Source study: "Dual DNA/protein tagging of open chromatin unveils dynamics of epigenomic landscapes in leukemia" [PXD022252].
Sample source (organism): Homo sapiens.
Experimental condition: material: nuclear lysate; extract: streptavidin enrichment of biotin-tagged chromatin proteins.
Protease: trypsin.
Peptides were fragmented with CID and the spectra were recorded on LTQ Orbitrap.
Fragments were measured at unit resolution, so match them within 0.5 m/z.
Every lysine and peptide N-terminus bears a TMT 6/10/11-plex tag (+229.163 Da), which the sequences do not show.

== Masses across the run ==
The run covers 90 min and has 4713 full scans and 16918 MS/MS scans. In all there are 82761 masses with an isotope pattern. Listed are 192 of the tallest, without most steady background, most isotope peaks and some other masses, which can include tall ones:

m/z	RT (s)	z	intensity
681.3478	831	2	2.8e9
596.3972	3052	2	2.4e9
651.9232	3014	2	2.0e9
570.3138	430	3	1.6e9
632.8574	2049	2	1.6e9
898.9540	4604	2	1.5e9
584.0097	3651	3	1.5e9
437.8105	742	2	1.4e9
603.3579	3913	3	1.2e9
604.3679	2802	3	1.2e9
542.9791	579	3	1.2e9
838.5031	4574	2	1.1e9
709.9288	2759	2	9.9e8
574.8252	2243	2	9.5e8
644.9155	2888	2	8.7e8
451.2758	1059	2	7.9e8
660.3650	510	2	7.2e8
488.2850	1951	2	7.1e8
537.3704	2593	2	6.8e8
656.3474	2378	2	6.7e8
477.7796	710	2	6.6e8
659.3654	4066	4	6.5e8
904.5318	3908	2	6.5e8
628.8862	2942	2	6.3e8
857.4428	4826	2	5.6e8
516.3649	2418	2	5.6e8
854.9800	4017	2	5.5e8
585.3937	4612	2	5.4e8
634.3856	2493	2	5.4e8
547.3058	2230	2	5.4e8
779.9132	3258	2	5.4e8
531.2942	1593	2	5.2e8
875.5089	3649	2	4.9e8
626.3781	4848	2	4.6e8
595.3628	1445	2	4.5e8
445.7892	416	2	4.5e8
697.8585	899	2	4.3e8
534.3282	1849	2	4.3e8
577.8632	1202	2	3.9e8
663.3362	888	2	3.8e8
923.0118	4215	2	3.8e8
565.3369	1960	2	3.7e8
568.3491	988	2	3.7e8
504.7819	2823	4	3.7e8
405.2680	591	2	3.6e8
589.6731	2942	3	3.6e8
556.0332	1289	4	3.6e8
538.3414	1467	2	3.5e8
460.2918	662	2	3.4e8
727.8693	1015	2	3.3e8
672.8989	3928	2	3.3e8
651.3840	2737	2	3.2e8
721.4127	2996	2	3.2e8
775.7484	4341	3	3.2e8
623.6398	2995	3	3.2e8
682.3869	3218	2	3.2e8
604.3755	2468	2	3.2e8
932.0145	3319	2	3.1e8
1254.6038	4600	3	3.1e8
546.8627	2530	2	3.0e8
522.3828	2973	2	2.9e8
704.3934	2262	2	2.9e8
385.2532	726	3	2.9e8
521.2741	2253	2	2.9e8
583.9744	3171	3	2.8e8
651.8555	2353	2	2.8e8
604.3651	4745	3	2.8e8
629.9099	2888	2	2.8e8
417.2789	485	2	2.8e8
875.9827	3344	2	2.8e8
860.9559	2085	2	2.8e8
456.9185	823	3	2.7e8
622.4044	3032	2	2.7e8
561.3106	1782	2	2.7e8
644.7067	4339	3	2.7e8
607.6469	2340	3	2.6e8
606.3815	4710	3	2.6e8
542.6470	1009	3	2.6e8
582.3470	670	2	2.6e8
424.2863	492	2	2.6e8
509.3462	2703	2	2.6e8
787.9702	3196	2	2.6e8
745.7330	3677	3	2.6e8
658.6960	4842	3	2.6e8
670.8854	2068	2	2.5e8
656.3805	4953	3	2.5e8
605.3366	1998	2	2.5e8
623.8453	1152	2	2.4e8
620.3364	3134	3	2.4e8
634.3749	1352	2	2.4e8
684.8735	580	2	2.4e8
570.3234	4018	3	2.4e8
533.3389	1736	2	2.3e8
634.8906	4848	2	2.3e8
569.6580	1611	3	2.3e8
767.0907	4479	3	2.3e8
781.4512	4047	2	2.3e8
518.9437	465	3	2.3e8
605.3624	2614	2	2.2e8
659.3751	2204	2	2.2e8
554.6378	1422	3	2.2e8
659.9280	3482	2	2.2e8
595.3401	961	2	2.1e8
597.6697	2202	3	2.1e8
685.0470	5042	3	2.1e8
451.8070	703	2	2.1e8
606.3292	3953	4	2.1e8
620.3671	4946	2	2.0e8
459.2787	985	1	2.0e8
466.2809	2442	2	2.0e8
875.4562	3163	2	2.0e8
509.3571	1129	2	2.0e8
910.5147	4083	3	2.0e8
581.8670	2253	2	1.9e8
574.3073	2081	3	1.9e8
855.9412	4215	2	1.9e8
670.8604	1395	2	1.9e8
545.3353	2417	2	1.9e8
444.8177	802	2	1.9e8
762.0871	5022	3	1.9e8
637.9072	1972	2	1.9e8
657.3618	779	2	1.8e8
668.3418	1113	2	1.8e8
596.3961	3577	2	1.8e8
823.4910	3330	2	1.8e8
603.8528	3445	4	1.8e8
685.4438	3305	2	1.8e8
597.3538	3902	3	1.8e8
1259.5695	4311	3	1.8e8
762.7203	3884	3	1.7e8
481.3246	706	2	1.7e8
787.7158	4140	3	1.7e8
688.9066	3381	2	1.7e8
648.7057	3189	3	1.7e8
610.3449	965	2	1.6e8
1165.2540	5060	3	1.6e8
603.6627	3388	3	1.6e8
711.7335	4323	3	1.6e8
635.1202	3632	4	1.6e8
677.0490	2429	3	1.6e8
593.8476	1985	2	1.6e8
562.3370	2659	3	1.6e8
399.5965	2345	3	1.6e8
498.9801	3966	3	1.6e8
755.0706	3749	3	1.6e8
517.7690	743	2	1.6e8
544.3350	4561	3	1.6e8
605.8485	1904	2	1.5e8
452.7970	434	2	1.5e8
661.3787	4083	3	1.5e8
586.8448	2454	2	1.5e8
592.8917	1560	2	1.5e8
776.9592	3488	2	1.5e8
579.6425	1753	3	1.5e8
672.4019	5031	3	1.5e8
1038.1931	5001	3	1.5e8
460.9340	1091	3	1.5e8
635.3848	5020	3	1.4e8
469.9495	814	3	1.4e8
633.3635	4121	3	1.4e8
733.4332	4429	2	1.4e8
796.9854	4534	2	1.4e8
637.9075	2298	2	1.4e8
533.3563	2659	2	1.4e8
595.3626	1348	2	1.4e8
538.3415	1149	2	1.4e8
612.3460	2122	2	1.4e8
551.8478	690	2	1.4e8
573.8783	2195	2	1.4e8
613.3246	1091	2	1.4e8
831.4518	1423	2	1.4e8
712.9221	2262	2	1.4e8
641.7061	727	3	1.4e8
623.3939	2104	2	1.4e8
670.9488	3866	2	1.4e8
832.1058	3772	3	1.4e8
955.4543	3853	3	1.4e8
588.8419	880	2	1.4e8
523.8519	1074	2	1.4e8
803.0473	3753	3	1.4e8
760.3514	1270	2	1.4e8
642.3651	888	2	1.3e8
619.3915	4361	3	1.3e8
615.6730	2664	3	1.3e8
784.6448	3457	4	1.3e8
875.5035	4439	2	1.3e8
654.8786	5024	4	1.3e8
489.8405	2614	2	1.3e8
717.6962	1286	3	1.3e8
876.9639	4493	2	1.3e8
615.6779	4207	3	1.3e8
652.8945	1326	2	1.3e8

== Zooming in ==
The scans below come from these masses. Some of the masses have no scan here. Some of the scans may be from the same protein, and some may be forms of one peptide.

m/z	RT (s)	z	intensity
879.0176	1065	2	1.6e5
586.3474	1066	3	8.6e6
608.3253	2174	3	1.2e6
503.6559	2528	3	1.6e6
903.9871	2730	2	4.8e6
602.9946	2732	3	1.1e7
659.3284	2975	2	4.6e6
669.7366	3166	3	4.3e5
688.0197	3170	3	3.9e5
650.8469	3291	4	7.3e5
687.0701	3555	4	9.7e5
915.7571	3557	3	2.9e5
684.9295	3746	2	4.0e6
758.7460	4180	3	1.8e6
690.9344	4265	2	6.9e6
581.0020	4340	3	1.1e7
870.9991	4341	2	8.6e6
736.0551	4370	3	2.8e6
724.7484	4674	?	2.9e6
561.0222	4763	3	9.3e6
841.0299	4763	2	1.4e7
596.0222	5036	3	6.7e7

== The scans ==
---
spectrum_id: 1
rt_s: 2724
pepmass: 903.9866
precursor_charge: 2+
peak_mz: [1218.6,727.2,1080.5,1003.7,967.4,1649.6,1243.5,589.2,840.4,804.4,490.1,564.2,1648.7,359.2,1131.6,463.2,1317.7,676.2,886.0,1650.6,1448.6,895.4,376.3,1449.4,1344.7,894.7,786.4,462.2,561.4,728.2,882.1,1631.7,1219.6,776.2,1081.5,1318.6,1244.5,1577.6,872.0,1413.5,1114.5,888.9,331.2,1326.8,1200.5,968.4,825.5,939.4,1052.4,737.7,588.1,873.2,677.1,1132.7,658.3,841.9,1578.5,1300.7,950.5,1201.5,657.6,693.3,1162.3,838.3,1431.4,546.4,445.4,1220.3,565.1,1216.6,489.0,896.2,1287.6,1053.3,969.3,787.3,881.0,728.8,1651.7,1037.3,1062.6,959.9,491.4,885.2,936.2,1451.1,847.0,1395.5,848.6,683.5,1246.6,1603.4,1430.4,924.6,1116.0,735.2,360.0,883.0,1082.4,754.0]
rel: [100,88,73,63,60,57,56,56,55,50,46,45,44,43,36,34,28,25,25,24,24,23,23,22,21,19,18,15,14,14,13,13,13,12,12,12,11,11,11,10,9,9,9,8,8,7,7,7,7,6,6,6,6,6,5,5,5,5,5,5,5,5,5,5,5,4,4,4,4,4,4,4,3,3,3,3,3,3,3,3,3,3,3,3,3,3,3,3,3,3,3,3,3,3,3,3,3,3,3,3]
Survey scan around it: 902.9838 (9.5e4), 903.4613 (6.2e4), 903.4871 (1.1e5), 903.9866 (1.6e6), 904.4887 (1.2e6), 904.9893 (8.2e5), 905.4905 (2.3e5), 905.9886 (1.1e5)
Candidates, best first:
1. EMVSQYLYTSK	0.99
Protein: Protein diaphanous homolog 1 (DIAPH1, O60610)
Fragment matches: 1218.6: y8 | 727.2: y4 | 1080.5: b7 | 1003.7: y6 | 967.4: b6 | 1243.5: b8 | 589.2: b3 | 840.4: y5 | 804.4: b5 | 490.1: b2 | 564.2: y3 | 359.2: b1 | 1131.6: y7 | 463.2: y2 | 1317.7: y9 | 676.2: b4 | 1448.6: y10 | 376.3: y1 | 1449.4: y10 13C | 1344.7: b9 | 894.7: prec-H2O^2+ | 786.4: b5-H2O | 462.2: a2 | 561.4: a3 | 728.2: y4 13C | 1219.6: y8 13C | 1081.5: b7 13C | 1318.6: y9 13C | 1244.5: b8 13C | 1114.5: y7-NH3 | 331.2: a1 | 1200.5: y8-H2O | 968.4: b6 13C | 939.4: a6 | 677.1: b4 13C | 1132.7: y7 13C | 658.3: b4-H2O | 1300.7: y9-NH3 | 1201.5: y8-H2O 13C | 546.4: y3-H2O | 565.1: y3 13C | 1062.6: b7-H2O | 360.0: b1 13C

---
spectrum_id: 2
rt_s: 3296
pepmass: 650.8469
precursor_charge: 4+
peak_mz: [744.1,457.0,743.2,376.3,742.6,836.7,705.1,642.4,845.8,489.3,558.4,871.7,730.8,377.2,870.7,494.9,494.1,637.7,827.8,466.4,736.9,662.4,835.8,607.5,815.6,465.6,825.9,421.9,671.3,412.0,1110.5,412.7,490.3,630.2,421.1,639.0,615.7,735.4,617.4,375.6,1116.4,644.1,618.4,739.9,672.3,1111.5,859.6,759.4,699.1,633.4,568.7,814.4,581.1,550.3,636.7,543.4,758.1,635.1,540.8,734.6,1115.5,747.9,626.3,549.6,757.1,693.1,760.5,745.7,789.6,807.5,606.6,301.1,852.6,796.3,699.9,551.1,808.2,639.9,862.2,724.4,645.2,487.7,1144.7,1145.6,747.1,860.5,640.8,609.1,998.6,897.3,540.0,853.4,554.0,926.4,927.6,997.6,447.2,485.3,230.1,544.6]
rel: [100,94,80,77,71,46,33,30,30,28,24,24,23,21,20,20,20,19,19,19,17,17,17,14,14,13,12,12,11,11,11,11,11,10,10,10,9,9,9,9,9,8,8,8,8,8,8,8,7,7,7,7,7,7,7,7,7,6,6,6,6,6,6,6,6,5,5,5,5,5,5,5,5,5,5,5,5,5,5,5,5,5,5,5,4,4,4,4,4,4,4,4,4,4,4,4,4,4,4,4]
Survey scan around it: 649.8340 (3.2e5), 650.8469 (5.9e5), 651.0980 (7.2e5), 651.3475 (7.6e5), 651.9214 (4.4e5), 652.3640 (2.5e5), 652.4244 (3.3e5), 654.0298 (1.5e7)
Candidates, best first:
1. ASPSVSTAGQPNWNLDEQLK	0.99
Protein: AT-rich interactive domain-containing protein 3B (ARID3B, Q8IVW6)
Fragment matches: 743.2: y10^2+ | 376.3: y1 | 489.3: y2 | 558.4: b10^2+ | 871.7: y13^2+ | 377.2: y1 13C | 870.7: b15^2+ | 835.8: y12^2+ | 671.3: b5 | 490.3: y2 13C | 617.4: y3 | 859.6: b7 | 1115.5: b10 | 807.5: y11^2+ | 301.1: b1 | 860.5: b7 13C | 485.3: b3

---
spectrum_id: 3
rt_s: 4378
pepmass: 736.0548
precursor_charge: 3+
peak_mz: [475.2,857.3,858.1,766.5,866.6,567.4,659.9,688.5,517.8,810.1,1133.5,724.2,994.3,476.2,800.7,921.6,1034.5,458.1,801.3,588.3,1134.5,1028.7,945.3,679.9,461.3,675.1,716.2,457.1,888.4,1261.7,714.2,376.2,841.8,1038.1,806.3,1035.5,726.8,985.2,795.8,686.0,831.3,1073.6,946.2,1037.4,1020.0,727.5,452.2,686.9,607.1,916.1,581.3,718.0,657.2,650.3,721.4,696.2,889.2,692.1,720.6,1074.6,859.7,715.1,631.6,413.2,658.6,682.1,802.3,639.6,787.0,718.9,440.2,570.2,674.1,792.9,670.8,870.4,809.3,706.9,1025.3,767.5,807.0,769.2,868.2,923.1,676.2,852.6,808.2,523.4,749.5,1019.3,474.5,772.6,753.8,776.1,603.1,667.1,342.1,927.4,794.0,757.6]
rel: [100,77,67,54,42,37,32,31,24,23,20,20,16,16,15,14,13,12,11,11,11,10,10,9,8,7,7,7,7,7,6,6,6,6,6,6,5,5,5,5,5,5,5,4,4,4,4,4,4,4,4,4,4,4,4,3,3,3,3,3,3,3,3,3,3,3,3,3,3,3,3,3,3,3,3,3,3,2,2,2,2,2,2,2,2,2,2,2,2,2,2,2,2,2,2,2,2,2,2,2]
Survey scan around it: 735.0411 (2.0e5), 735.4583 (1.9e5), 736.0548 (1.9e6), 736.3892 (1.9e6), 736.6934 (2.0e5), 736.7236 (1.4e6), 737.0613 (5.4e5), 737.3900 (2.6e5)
Candidates, best first:
1. DYVNSLLVQGGVGSLPGTSN	0.99
Protein: Lamina-associated polypeptide 2, isoform alpha (TMPO, P42166)
Fragment matches: 475.2: y5 | 857.3: b15-H2O^2+ | 766.5: b13^2+ | 866.6: b15^2+ | 567.4: b8^2+ | 659.9: b10^2+ | 688.5: b11^2+ | 517.8: b7^2+ | 810.1: b14^2+ | 1133.5: b8 | 994.3: b18^2+ | 476.2: y5 13C | 921.6: b6 | 1034.5: b7 | 458.1: y5-NH3 | 801.3: b14-H2O^2+ or b14-NH3^2+ | 588.3: y6 | 1134.5: b8 13C | 1028.7: b19-H2O^2+ | 945.3: y11 | 461.3: b6^2+ | 457.1: y5-H2O | 888.4: y10 | 1261.7: b9 | 714.2: y8-H2O | 1035.5: b7 13C | 831.3: y9 | 946.2: y11 13C | 721.4: b4 | 889.2: y10 13C | 715.1: y8-H2O 13C | 570.2: y6-H2O

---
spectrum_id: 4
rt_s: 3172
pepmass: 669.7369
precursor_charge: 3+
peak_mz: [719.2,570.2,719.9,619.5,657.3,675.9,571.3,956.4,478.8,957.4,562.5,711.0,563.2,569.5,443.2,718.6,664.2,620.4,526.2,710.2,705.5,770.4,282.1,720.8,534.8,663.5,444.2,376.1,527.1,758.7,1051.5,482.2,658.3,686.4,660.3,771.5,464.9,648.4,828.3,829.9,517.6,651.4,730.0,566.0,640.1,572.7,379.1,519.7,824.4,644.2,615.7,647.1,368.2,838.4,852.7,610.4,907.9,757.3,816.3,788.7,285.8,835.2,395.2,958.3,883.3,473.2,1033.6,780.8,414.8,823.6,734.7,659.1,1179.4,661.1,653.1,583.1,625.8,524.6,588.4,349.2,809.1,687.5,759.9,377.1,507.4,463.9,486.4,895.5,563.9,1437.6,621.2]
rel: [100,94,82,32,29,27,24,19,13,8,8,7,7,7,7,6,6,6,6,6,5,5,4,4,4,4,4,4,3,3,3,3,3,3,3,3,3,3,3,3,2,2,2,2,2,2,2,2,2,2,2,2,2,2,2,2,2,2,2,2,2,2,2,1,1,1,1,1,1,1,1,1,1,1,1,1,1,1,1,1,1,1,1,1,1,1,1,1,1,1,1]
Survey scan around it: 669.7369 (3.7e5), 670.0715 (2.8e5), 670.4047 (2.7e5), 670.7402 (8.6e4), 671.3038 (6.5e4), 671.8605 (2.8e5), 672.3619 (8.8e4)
Candidates, best first:
1. AATAAAAAGAPALLSPPK	0.99
Protein: AT-rich interactive domain-containing protein 3B (ARID3B, Q8IVW6)
Fragment matches: 719.2: b15^2+ | 570.2: y3 | 619.5: b13^2+ | 657.3: y4 | 675.9: b14^2+ | 571.3: y3 13C | 956.4: b10 | 478.8: b10^2+ | 957.4: b10 13C | 443.2: b9^2+ | 770.4: y5 | 376.1: y1 | 1051.5: y8 | 658.3: y4 13C | 686.4: b6 | 771.5: y5 13C | 828.3: b8 | 687.5: b6 13C | 377.1: y1 13C

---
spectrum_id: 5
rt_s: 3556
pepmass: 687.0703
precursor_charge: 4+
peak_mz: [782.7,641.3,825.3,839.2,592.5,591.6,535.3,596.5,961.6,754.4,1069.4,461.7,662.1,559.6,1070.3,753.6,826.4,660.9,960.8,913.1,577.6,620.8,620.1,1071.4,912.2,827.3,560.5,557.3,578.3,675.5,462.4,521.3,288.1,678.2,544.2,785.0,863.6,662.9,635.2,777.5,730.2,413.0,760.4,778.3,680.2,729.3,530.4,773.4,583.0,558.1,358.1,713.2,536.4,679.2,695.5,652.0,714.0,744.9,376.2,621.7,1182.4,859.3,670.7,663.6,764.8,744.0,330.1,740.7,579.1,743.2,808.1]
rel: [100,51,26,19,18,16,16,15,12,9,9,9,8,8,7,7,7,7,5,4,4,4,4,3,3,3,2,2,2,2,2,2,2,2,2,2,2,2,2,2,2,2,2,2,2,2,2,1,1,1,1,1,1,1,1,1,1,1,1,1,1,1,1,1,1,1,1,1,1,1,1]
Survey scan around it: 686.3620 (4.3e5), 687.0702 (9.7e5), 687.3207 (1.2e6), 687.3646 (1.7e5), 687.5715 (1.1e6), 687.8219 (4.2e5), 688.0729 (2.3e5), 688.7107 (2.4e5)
Candidates, best first:
1. DGMEYPFIGEGEPHVDGEPGDLR	0.99
Protein: DnaJ homolog subfamily B member 11 (DNAJB11, Q9UBS4)
Fragment matches: 782.7: y15^2+ | 641.3: y18^3+ | 825.3: b5 | 839.2: y16^2+ | 535.3: b7^2+ | 596.5: y11^2+ | 1069.4: b7 | 461.7: b6^2+ | 662.1: b4 | 559.6: y16^3+ | 1070.3: b7 13C | 660.9: y12^2+ | 960.8: y18^2+ | 912.2: y17^2+ | 557.3: y5 | 288.1: y2

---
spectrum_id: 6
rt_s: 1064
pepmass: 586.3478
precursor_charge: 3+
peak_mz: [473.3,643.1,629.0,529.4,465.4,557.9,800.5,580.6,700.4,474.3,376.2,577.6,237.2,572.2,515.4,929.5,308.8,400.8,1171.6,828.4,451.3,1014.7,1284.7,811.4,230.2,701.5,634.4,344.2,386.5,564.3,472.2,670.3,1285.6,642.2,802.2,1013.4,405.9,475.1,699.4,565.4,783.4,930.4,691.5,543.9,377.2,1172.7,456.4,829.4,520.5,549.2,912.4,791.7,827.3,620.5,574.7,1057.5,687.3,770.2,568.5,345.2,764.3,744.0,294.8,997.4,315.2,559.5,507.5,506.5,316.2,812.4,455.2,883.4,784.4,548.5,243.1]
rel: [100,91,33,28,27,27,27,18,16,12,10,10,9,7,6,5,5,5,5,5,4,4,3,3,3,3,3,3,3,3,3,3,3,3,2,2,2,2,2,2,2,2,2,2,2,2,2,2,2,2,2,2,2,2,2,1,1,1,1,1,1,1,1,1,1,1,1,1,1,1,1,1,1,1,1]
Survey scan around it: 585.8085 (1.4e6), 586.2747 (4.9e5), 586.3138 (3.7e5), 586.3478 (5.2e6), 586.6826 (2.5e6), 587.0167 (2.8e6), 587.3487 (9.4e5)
Candidates, best first:
1. RTEALEQGGLPK	0.99
Protein: Cyclin-dependent kinase 7 (CDK7, P50613)
Fragment matches: 473.3: y2 | 643.1: b10^2+ | 529.4: b7^2+ | 465.4: b6^2+ | 557.9: b8^2+ | 800.5: b5 | 580.6: prec-H2O^3+ | 700.4: y5 | 474.3: y2 13C | 376.2: y1 | 577.6: b9-H2O^2+ or b9-NH3^2+ | 237.2: y2^2+ | 929.5: b6 | 308.8: b3^2+ | 400.8: b5^2+ | 1171.6: b9 | 828.4: y6 | 1284.7: b10 | 811.4: y6-NH3 | 701.5: y5 13C | 344.2: b4^2+ | 670.3: b4-NH3 | 1285.6: b10 13C | 783.4: b5-NH3 | 930.4: b6 13C | 691.5: b11^2+ | 377.2: y1 13C | 1172.7: b9 13C | 829.4: y6 13C | 812.4: y6-NH3 13C | 784.4: b5-NH3 13C

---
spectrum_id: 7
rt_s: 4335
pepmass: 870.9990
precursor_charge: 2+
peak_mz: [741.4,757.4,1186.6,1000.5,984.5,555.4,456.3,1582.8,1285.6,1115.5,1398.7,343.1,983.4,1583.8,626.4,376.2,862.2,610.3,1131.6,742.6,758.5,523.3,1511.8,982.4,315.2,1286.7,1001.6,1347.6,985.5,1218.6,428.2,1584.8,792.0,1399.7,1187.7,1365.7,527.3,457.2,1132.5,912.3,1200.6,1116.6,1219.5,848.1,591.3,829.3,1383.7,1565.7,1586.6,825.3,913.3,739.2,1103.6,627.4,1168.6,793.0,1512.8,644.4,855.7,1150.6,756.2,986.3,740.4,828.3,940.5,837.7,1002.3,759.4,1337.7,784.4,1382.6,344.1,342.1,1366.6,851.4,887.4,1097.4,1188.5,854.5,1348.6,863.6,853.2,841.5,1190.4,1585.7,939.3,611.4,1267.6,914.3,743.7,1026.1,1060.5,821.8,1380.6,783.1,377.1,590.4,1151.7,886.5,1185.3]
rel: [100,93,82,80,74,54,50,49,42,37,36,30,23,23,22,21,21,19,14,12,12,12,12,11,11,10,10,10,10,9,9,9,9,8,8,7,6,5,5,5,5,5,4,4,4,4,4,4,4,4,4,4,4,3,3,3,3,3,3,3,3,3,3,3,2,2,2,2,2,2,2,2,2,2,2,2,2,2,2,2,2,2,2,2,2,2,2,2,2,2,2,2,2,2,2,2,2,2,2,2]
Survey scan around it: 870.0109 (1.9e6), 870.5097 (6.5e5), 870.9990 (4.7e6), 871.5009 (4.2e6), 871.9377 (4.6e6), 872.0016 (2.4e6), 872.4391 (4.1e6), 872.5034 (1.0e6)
Candidates, best first:
1. LLVADQDFSFK	0.99
Protein: Oxidoreductase NAD-binding domain-containing protein 1 (OXNAD1, Q96HP4)
Fragment matches: 741.4: b5 | 757.4: y4 | 1186.6: y8 | 1000.5: y6 | 984.5: b7 | 555.4: b3 | 456.3: b2 | 1285.6: y9 | 1115.5: y7 | 1398.7: y10 | 343.1: b1 | 983.4: y6-NH3 | 626.4: b4 | 376.2: y1 | 862.2: prec-H2O^2+ | 610.3: y3 | 1131.6: b8 | 742.6: b5 13C | 758.5: y4 13C | 523.3: y2 | 982.4: y6-H2O | 315.2: a1 | 1286.7: y9 13C | 1001.6: y6 13C | 1347.6: b10-H2O | 985.5: b7 13C | 1218.6: b9 | 428.2: a2 | 1399.7: y10 13C | 1187.7: y8 13C | 1365.7: b10 | 457.2: b2 13C | 1132.5: b8 13C | 1200.6: b9-H2O | 1116.6: y7 13C | 1219.5: b9 13C | 1103.6: a8 | 627.4: b4 13C | 1168.6: y8-H2O | 1337.7: a10 | 1366.6: b10 13C | 851.4: b6-H2O | 1097.4: y7-H2O | 854.5: y5-H2O | 611.4: y3 13C | 1267.6: y9-H2O | 377.1: y1 13C

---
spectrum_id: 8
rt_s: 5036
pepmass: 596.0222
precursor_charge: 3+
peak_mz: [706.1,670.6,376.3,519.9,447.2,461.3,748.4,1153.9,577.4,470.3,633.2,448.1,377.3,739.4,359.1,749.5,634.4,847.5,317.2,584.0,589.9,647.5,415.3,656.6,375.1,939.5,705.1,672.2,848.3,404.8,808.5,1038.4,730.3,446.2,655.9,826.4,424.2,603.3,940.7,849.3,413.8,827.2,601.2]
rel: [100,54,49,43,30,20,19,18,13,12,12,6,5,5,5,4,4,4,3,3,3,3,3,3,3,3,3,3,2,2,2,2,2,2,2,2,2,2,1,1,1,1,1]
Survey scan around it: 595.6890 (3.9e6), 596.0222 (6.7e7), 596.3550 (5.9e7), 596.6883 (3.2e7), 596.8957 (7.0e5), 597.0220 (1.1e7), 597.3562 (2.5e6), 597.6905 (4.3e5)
Candidates, best first:
1. EPGLLSLVDWAK	0.99
Protein: Histone-lysine N-methyltransferase SETD1A (SETD1A, O15047)
Fragment matches: 706.1: b11^2+ | 670.6: b10^2+ | 376.3: y1 | 519.9: b8^2+ | 447.2: y2 | 461.3: b7-H2O^2+ | 748.4: y4 | 577.4: b9^2+ | 470.3: b7^2+ | 633.2: y3 | 448.1: y2 13C | 377.3: y1 13C | 739.4: b5 | 749.5: y4 13C | 847.5: y5 | 317.2: y3^2+ | 939.5: b7 | 848.3: y5 13C | 404.8: b6-H2O^2+ | 808.5: b6-H2O | 826.4: b6 | 940.7: b7 13C | 827.2: b6 13C

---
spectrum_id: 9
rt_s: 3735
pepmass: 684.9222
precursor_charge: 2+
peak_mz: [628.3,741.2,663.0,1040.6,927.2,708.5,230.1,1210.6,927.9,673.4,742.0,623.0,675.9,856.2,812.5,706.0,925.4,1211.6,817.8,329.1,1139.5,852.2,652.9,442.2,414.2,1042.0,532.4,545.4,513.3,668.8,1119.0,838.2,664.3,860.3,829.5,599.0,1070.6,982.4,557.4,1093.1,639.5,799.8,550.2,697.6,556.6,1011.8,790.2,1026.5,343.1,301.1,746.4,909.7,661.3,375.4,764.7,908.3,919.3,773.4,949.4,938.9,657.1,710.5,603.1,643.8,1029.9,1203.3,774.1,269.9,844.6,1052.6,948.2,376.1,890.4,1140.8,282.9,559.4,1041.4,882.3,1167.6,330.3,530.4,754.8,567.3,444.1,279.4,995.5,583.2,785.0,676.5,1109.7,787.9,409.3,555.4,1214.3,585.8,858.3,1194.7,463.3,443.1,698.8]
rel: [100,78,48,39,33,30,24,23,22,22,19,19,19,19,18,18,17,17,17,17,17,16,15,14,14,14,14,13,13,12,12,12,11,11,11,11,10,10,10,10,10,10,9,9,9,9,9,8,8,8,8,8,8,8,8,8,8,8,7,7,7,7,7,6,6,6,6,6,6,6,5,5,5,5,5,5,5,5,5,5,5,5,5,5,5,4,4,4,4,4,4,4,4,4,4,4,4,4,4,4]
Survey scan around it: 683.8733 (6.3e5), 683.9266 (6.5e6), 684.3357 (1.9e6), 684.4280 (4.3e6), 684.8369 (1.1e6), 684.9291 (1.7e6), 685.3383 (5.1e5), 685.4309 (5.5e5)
Candidates, best first:
1. VLADLALTPAR	0.99
Protein: Histone-lysine N-methyltransferase SETD1A (SETD1A, O15047)
Fragment matches: 628.3: y6 or b4 | 741.2: y7 | 1040.6: y10 | 927.2: y9 | 675.9: prec-H2O^2+ | 856.2: y8 | 812.5: b6 | 925.4: b7 | 329.1: b1 | 442.2: b2 | 414.2: a2 | 513.3: b3 | 557.4: y5 | 1026.5: b8 | 343.1: y3 | 301.1: a1 | 444.1: y4 | 1194.7: b10 | 443.1: b2 13C

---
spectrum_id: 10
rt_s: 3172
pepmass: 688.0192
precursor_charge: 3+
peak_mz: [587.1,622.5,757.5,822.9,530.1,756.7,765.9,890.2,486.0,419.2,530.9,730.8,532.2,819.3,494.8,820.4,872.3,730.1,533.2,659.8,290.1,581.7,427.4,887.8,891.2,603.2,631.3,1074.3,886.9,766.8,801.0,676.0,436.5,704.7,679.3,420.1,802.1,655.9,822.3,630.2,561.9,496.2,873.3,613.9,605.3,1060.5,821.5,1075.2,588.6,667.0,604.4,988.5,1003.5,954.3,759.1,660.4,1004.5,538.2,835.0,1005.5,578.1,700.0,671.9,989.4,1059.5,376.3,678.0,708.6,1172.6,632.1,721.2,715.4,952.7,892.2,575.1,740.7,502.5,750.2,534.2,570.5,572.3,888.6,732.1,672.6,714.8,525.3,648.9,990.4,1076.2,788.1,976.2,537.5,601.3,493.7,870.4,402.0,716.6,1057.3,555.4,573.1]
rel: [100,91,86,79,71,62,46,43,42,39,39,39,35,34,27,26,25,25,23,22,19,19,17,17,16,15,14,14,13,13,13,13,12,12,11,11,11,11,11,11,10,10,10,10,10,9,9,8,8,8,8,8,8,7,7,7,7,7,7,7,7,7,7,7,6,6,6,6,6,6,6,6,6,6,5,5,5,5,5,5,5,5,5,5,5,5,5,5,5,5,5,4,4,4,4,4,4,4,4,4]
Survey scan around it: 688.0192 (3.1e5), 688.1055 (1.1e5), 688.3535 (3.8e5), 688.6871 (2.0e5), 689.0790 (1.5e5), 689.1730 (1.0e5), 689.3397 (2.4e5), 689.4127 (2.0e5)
Candidates, best first:
1. EELNSSVAIADTALEDR	0.99
Protein: S1 RNA-binding domain-containing protein 1 (SRBD1, Q8N5C6)
Fragment matches: 587.1: y11^2+ or b9^2+ | 622.5: b10^2+ | 822.9: b14^2+ | 530.1: b8^2+ | 765.9: b13^2+ | 890.2: y8 | 419.2: y3 | 730.8: b12^2+ | 532.2: y4 | 819.3: y7 | 494.8: b7^2+ | 872.3: b6-NH3 or y8-H2O | 290.1: y2 | 891.2: y8 13C | 603.2: y5 | 886.9: b15^2+ | 420.1: y3 13C | 988.5: b7 | 1003.5: y9 | 1059.5: b8 | 1172.6: b9 | 715.4: b4 | 601.3: b3

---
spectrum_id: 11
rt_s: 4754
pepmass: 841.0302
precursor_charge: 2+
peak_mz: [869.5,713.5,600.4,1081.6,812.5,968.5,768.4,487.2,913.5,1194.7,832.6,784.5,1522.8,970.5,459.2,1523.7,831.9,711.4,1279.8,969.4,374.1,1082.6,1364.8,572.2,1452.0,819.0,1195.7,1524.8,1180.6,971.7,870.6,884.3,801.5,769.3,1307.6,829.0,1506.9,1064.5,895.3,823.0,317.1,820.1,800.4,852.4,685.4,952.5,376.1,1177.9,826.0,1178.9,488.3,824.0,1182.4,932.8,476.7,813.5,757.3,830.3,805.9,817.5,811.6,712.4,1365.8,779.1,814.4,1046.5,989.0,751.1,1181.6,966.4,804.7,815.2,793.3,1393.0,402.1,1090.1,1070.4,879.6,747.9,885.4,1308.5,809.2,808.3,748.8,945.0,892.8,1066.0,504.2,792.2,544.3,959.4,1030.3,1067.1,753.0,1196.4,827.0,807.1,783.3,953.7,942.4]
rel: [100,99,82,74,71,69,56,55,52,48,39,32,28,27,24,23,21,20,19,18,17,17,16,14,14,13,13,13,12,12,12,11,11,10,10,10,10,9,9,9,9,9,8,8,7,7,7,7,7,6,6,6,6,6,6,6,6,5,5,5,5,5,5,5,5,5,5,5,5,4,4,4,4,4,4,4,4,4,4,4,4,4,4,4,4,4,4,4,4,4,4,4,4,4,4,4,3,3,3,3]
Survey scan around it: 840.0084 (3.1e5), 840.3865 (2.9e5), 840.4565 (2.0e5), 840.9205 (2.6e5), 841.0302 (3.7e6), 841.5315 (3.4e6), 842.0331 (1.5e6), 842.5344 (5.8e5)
Candidates, best first:
1. SGLLLVTGPLVLNR	0.99
Protein: Large ribosomal subunit protein eL6 (RPL6, Q02878)
Fragment matches: 869.5: y8 | 713.5: b5 | 600.4: b4 | 1081.6: y10 | 812.5: b6 | 968.5: y9 | 768.4: y7 | 487.2: b3 | 913.5: b7 | 1194.7: y11 | 784.5: a6 | 970.5: b8 | 459.2: a3 | 831.9: prec-H2O^2+ | 711.4: y6 | 1279.8: b11 | 969.4: y9 13C | 374.1: b2 | 1082.6: y10 13C | 1364.8: y13 | 1195.7: y11 13C | 1180.6: b10 | 971.7: b8 13C | 870.6: y8 13C | 769.3: y7 13C | 1506.9: b13 | 317.1: b1 | 852.4: y8-NH3 | 685.4: a5 | 952.5: b8-H2O | 488.3: b3 13C | 813.5: b6 13C | 712.4: y6 13C | 1365.8: y13 13C | 1181.6: b10 13C | 1393.0: b12 | 402.1: y3

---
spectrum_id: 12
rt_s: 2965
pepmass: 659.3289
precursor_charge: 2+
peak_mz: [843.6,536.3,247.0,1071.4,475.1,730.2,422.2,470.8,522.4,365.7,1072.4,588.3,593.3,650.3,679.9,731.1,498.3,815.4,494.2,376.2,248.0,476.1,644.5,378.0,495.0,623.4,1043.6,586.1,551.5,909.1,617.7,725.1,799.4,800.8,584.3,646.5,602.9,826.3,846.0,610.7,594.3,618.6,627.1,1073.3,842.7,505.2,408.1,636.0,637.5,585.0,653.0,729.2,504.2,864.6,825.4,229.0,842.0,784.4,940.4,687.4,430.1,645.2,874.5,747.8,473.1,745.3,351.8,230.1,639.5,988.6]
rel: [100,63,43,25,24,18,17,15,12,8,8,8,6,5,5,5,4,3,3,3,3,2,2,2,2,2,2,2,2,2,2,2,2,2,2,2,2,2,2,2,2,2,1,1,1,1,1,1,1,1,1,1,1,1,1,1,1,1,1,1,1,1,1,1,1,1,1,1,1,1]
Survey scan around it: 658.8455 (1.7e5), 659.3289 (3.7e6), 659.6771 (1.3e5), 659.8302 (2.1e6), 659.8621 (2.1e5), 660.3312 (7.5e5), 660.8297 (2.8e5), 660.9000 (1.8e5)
Candidates, best first:
1. EAYHLPMPM	0.99
Protein: Histone-lysine N-methyltransferase SETD1A (SETD1A, O15047)
Fragment matches: 536.3: b7^2+ | 247.0: y2 | 1071.4: b7 | 475.1: y4 | 730.2: b4 | 422.2: b5^2+ | 470.8: b6^2+ | 365.7: b4^2+ | 1072.4: b7 13C | 588.3: y5 | 593.3: b3 | 650.3: prec-H2O^2+ | 731.1: b4 13C | 815.4: a5 | 476.1: y4 13C | 378.0: y3 | 594.3: b3 13C

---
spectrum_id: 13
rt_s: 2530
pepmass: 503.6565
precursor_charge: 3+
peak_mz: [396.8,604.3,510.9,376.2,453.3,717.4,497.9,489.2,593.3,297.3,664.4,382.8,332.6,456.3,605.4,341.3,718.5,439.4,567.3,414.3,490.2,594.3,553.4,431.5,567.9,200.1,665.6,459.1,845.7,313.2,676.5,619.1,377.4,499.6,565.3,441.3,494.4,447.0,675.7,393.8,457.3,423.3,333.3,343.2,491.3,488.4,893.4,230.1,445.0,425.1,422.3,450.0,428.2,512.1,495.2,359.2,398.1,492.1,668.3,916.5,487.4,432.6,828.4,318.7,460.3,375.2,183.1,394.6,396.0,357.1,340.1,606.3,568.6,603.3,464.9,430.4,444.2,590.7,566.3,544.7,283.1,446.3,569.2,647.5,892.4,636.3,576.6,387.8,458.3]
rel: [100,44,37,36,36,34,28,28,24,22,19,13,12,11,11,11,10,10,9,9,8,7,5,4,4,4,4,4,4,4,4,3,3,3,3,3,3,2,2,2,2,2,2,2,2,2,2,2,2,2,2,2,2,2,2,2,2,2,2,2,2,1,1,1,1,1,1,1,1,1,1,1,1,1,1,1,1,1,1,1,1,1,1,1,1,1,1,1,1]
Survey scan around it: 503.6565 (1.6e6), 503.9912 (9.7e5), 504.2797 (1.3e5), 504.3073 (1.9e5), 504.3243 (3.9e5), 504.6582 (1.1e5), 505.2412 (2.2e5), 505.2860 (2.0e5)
Candidates, best first:
1. IIHAQLDIK	0.99
Protein: Histone-lysine N-methyltransferase SETD1A (SETD1A, O15047)
Fragment matches: 396.8: b5^2+ | 604.3: y3 | 510.9: b7^2+ | 376.2: y1 | 453.3: b6^2+ | 717.4: y4 | 497.9: prec-H2O^3+ | 489.2: y2 | 593.3: b3 | 297.3: b3^2+ | 664.4: b4 | 332.6: b4^2+ | 456.3: b2 | 605.4: y3 13C | 718.5: y4 13C | 567.3: b8^2+ | 414.3: y5-H2O^2+ | 490.2: y2 13C | 594.3: b3 13C | 377.4: y1 13C | 565.3: a3 | 457.3: b2 13C | 423.3: y5^2+

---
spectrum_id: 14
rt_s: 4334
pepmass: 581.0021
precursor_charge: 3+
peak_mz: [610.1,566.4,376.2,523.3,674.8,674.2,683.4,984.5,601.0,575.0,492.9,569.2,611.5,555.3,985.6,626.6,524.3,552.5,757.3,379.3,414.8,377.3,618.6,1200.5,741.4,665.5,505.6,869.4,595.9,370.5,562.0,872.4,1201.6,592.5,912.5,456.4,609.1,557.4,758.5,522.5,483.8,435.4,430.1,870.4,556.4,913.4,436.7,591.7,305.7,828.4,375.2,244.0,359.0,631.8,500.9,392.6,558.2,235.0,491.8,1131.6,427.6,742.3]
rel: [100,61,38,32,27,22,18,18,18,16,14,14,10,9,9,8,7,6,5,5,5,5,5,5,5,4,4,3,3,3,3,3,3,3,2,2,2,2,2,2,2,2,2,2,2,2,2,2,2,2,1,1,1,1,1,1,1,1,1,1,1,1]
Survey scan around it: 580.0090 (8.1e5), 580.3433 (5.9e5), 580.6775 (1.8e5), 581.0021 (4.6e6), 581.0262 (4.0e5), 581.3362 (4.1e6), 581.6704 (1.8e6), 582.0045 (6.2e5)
Same neutral mass as scan 7, in a different charge state and at about the same time. Shared peaks include that scan's b3, b4, b5, b7, b8, y1, y2 and y4.
Candidates, best first:
1. LLVADQDFSFK	0.99
Protein: Oxidoreductase NAD-binding domain-containing protein 1 (OXNAD1, Q96HP4)
Fragment matches: 610.1: b9^2+ or y3 | 566.4: b8^2+ | 376.2: y1 | 523.3: y2 | 674.2: b10-H2O^2+ | 683.4: b10^2+ | 984.5: b7 | 601.0: b9-H2O^2+ | 575.0: prec-H2O^3+ | 492.9: b7^2+ | 555.3: b3 | 985.6: b7 13C | 626.6: b4 | 524.3: y2 13C | 757.3: y4 | 379.3: y4^2+ | 377.3: y1 13C | 1200.5: b9-H2O | 741.4: b5 | 869.4: b6 | 872.4: y5 | 456.4: b2 | 557.4: b8-H2O^2+ | 758.5: y4 13C | 483.8: b7-H2O^2+ | 435.4: b6^2+ | 870.4: b6 13C | 556.4: b3 13C | 1131.6: b8 | 742.3: b5 13C

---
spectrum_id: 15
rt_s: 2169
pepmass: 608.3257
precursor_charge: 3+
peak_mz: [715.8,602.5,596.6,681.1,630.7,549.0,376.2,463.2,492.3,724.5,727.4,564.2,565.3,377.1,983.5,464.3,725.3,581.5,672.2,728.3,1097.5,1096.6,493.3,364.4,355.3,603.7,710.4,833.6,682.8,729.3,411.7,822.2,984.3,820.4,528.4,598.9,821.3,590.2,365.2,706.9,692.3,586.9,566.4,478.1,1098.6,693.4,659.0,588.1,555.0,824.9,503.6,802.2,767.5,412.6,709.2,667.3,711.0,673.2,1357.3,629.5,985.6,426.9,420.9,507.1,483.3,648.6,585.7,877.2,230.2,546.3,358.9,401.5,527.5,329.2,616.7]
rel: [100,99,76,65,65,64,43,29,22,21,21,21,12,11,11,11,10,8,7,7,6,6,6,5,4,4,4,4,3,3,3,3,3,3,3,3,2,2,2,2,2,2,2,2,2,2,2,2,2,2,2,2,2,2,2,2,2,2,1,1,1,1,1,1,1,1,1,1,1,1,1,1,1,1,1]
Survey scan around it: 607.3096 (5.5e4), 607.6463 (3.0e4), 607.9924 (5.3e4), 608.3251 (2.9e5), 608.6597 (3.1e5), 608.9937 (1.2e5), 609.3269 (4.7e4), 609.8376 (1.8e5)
Compared with scan 1, this peptide measures about 16.00 Da heavier. Recurring here: scan 1's y1, y2, y3 and y4. Moved by the same mass: that scan's b4 to 692.3, b5 to 820.4, b6 to 983.5, b7 to 1096.6.
Candidates, best first:
1. EM[Oxidation]VSQYLYTSK	0.99
Protein: Protein diaphanous homolog 1 (DIAPH1, O60610)
Fragment matches: 715.8: b10-H2O^2+ | 602.5: prec-H2O^3+ | 681.1: b9^2+ | 630.7: b8^2+ | 549.0: b7^2+ | 376.2: y1 | 463.2: y2 | 492.3: b6^2+ | 724.5: b10^2+ | 727.4: y4 | 564.2: y3 | 377.1: y1 13C | 983.5: b6 | 464.3: y2 13C | 728.3: y4 13C | 1096.6: b7 | 364.4: y4^2+ | 710.4: y4-NH3 | 411.7: y5-H2O^2+ | 984.3: b6 13C | 820.4: b5 | 692.3: b4

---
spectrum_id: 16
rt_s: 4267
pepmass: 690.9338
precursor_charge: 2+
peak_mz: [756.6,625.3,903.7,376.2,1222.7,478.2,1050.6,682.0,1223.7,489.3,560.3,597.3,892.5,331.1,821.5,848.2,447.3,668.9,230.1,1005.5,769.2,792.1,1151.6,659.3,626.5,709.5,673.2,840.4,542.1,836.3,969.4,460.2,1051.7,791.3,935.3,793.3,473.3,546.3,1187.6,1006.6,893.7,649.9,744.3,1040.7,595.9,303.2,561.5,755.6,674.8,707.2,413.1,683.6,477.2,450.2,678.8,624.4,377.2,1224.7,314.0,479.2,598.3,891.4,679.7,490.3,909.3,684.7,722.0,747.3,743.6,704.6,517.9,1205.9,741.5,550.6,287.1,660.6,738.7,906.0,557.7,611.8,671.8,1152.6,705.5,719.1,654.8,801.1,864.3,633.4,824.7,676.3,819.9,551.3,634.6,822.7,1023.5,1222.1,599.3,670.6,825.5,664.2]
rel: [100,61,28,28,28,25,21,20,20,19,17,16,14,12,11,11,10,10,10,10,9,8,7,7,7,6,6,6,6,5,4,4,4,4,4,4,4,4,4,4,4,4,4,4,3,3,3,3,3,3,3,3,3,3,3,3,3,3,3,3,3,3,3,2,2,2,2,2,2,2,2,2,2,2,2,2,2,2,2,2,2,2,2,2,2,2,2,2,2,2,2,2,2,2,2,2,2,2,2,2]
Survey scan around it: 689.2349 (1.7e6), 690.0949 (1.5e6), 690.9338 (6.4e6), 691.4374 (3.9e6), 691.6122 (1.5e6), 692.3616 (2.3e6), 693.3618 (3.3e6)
Candidates, best first:
1. TFFPVALK	0.99
Protein: Zinc finger C2HC domain-containing protein 1A (ZC2HC1A, Q96GY0)
Fragment matches: 756.6: y5 | 625.3: b3 | 903.7: y6 | 376.2: y1 | 478.2: b2 | 1050.6: y7 | 682.0: prec-H2O^2+ | 489.3: y2 | 560.3: y3 | 597.3: a3 | 892.5: b6 | 331.1: b1 | 821.5: b5 | 1005.5: b7 | 659.3: y4 | 626.5: b3 13C | 460.2: b2-H2O | 1051.7: y7 13C | 1006.6: b7 13C | 303.2: a1 | 561.5: y3 13C | 450.2: a2 | 377.2: y1 13C | 479.2: b2 13C | 490.3: y2 13C

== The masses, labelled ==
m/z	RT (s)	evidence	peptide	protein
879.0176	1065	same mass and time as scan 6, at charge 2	RTEALEQGGLPK	CDK7
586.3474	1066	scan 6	RTEALEQGGLPK	CDK7
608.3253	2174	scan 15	EM[Oxidation]VSQYLYTSK	DIAPH1
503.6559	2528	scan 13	IIHAQLDIK	SETD1A
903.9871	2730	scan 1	EMVSQYLYTSK	DIAPH1
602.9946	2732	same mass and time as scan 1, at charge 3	EMVSQYLYTSK	DIAPH1
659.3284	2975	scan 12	EAYHLPMPM	SETD1A
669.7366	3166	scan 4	AATAAAAAGAPALLSPPK	ARID3B
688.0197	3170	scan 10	EELNSSVAIADTALEDR	SRBD1
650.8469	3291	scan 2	ASPSVSTAGQPNWNLDEQLK	ARID3B
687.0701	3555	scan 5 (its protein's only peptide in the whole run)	DGMEYPFIGEGEPHVDGEPGDLR	DNAJB11 (rests on one peptide)
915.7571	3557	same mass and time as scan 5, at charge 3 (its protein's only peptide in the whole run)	DGMEYPFIGEGEPHVDGEPGDLR	DNAJB11 (rests on one peptide)
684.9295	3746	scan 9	VLADLALTPAR	SETD1A
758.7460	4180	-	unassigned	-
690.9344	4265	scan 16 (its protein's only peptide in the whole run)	TFFPVALK	ZC2HC1A (rests on one peptide)
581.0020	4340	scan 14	LLVADQDFSFK	OXNAD1
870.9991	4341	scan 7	LLVADQDFSFK	OXNAD1
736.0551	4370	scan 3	DYVNSLLVQGGVGSLPGTSN	TMPO
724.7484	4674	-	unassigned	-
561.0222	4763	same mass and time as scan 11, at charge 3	SGLLLVTGPLVLNR	RPL6
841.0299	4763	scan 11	SGLLLVTGPLVLNR	RPL6
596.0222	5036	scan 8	EPGLLSLVDWAK	SETD1A

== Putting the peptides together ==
- Scans 2 and 4: 2 peptides of AT-rich interactive domain-containing protein 3B (ARID3B, Q8IVW6). These scans cover residues 164-183 and 342-359 of its 561 residues.
- Scans 8, 9, 12 and 13: 4 peptides of Histone-lysine N-methyltransferase SETD1A (SETD1A, O15047). These scans cover residues 164-172, 746-754, 857-868 and 1255-1265 of its 1707 residues.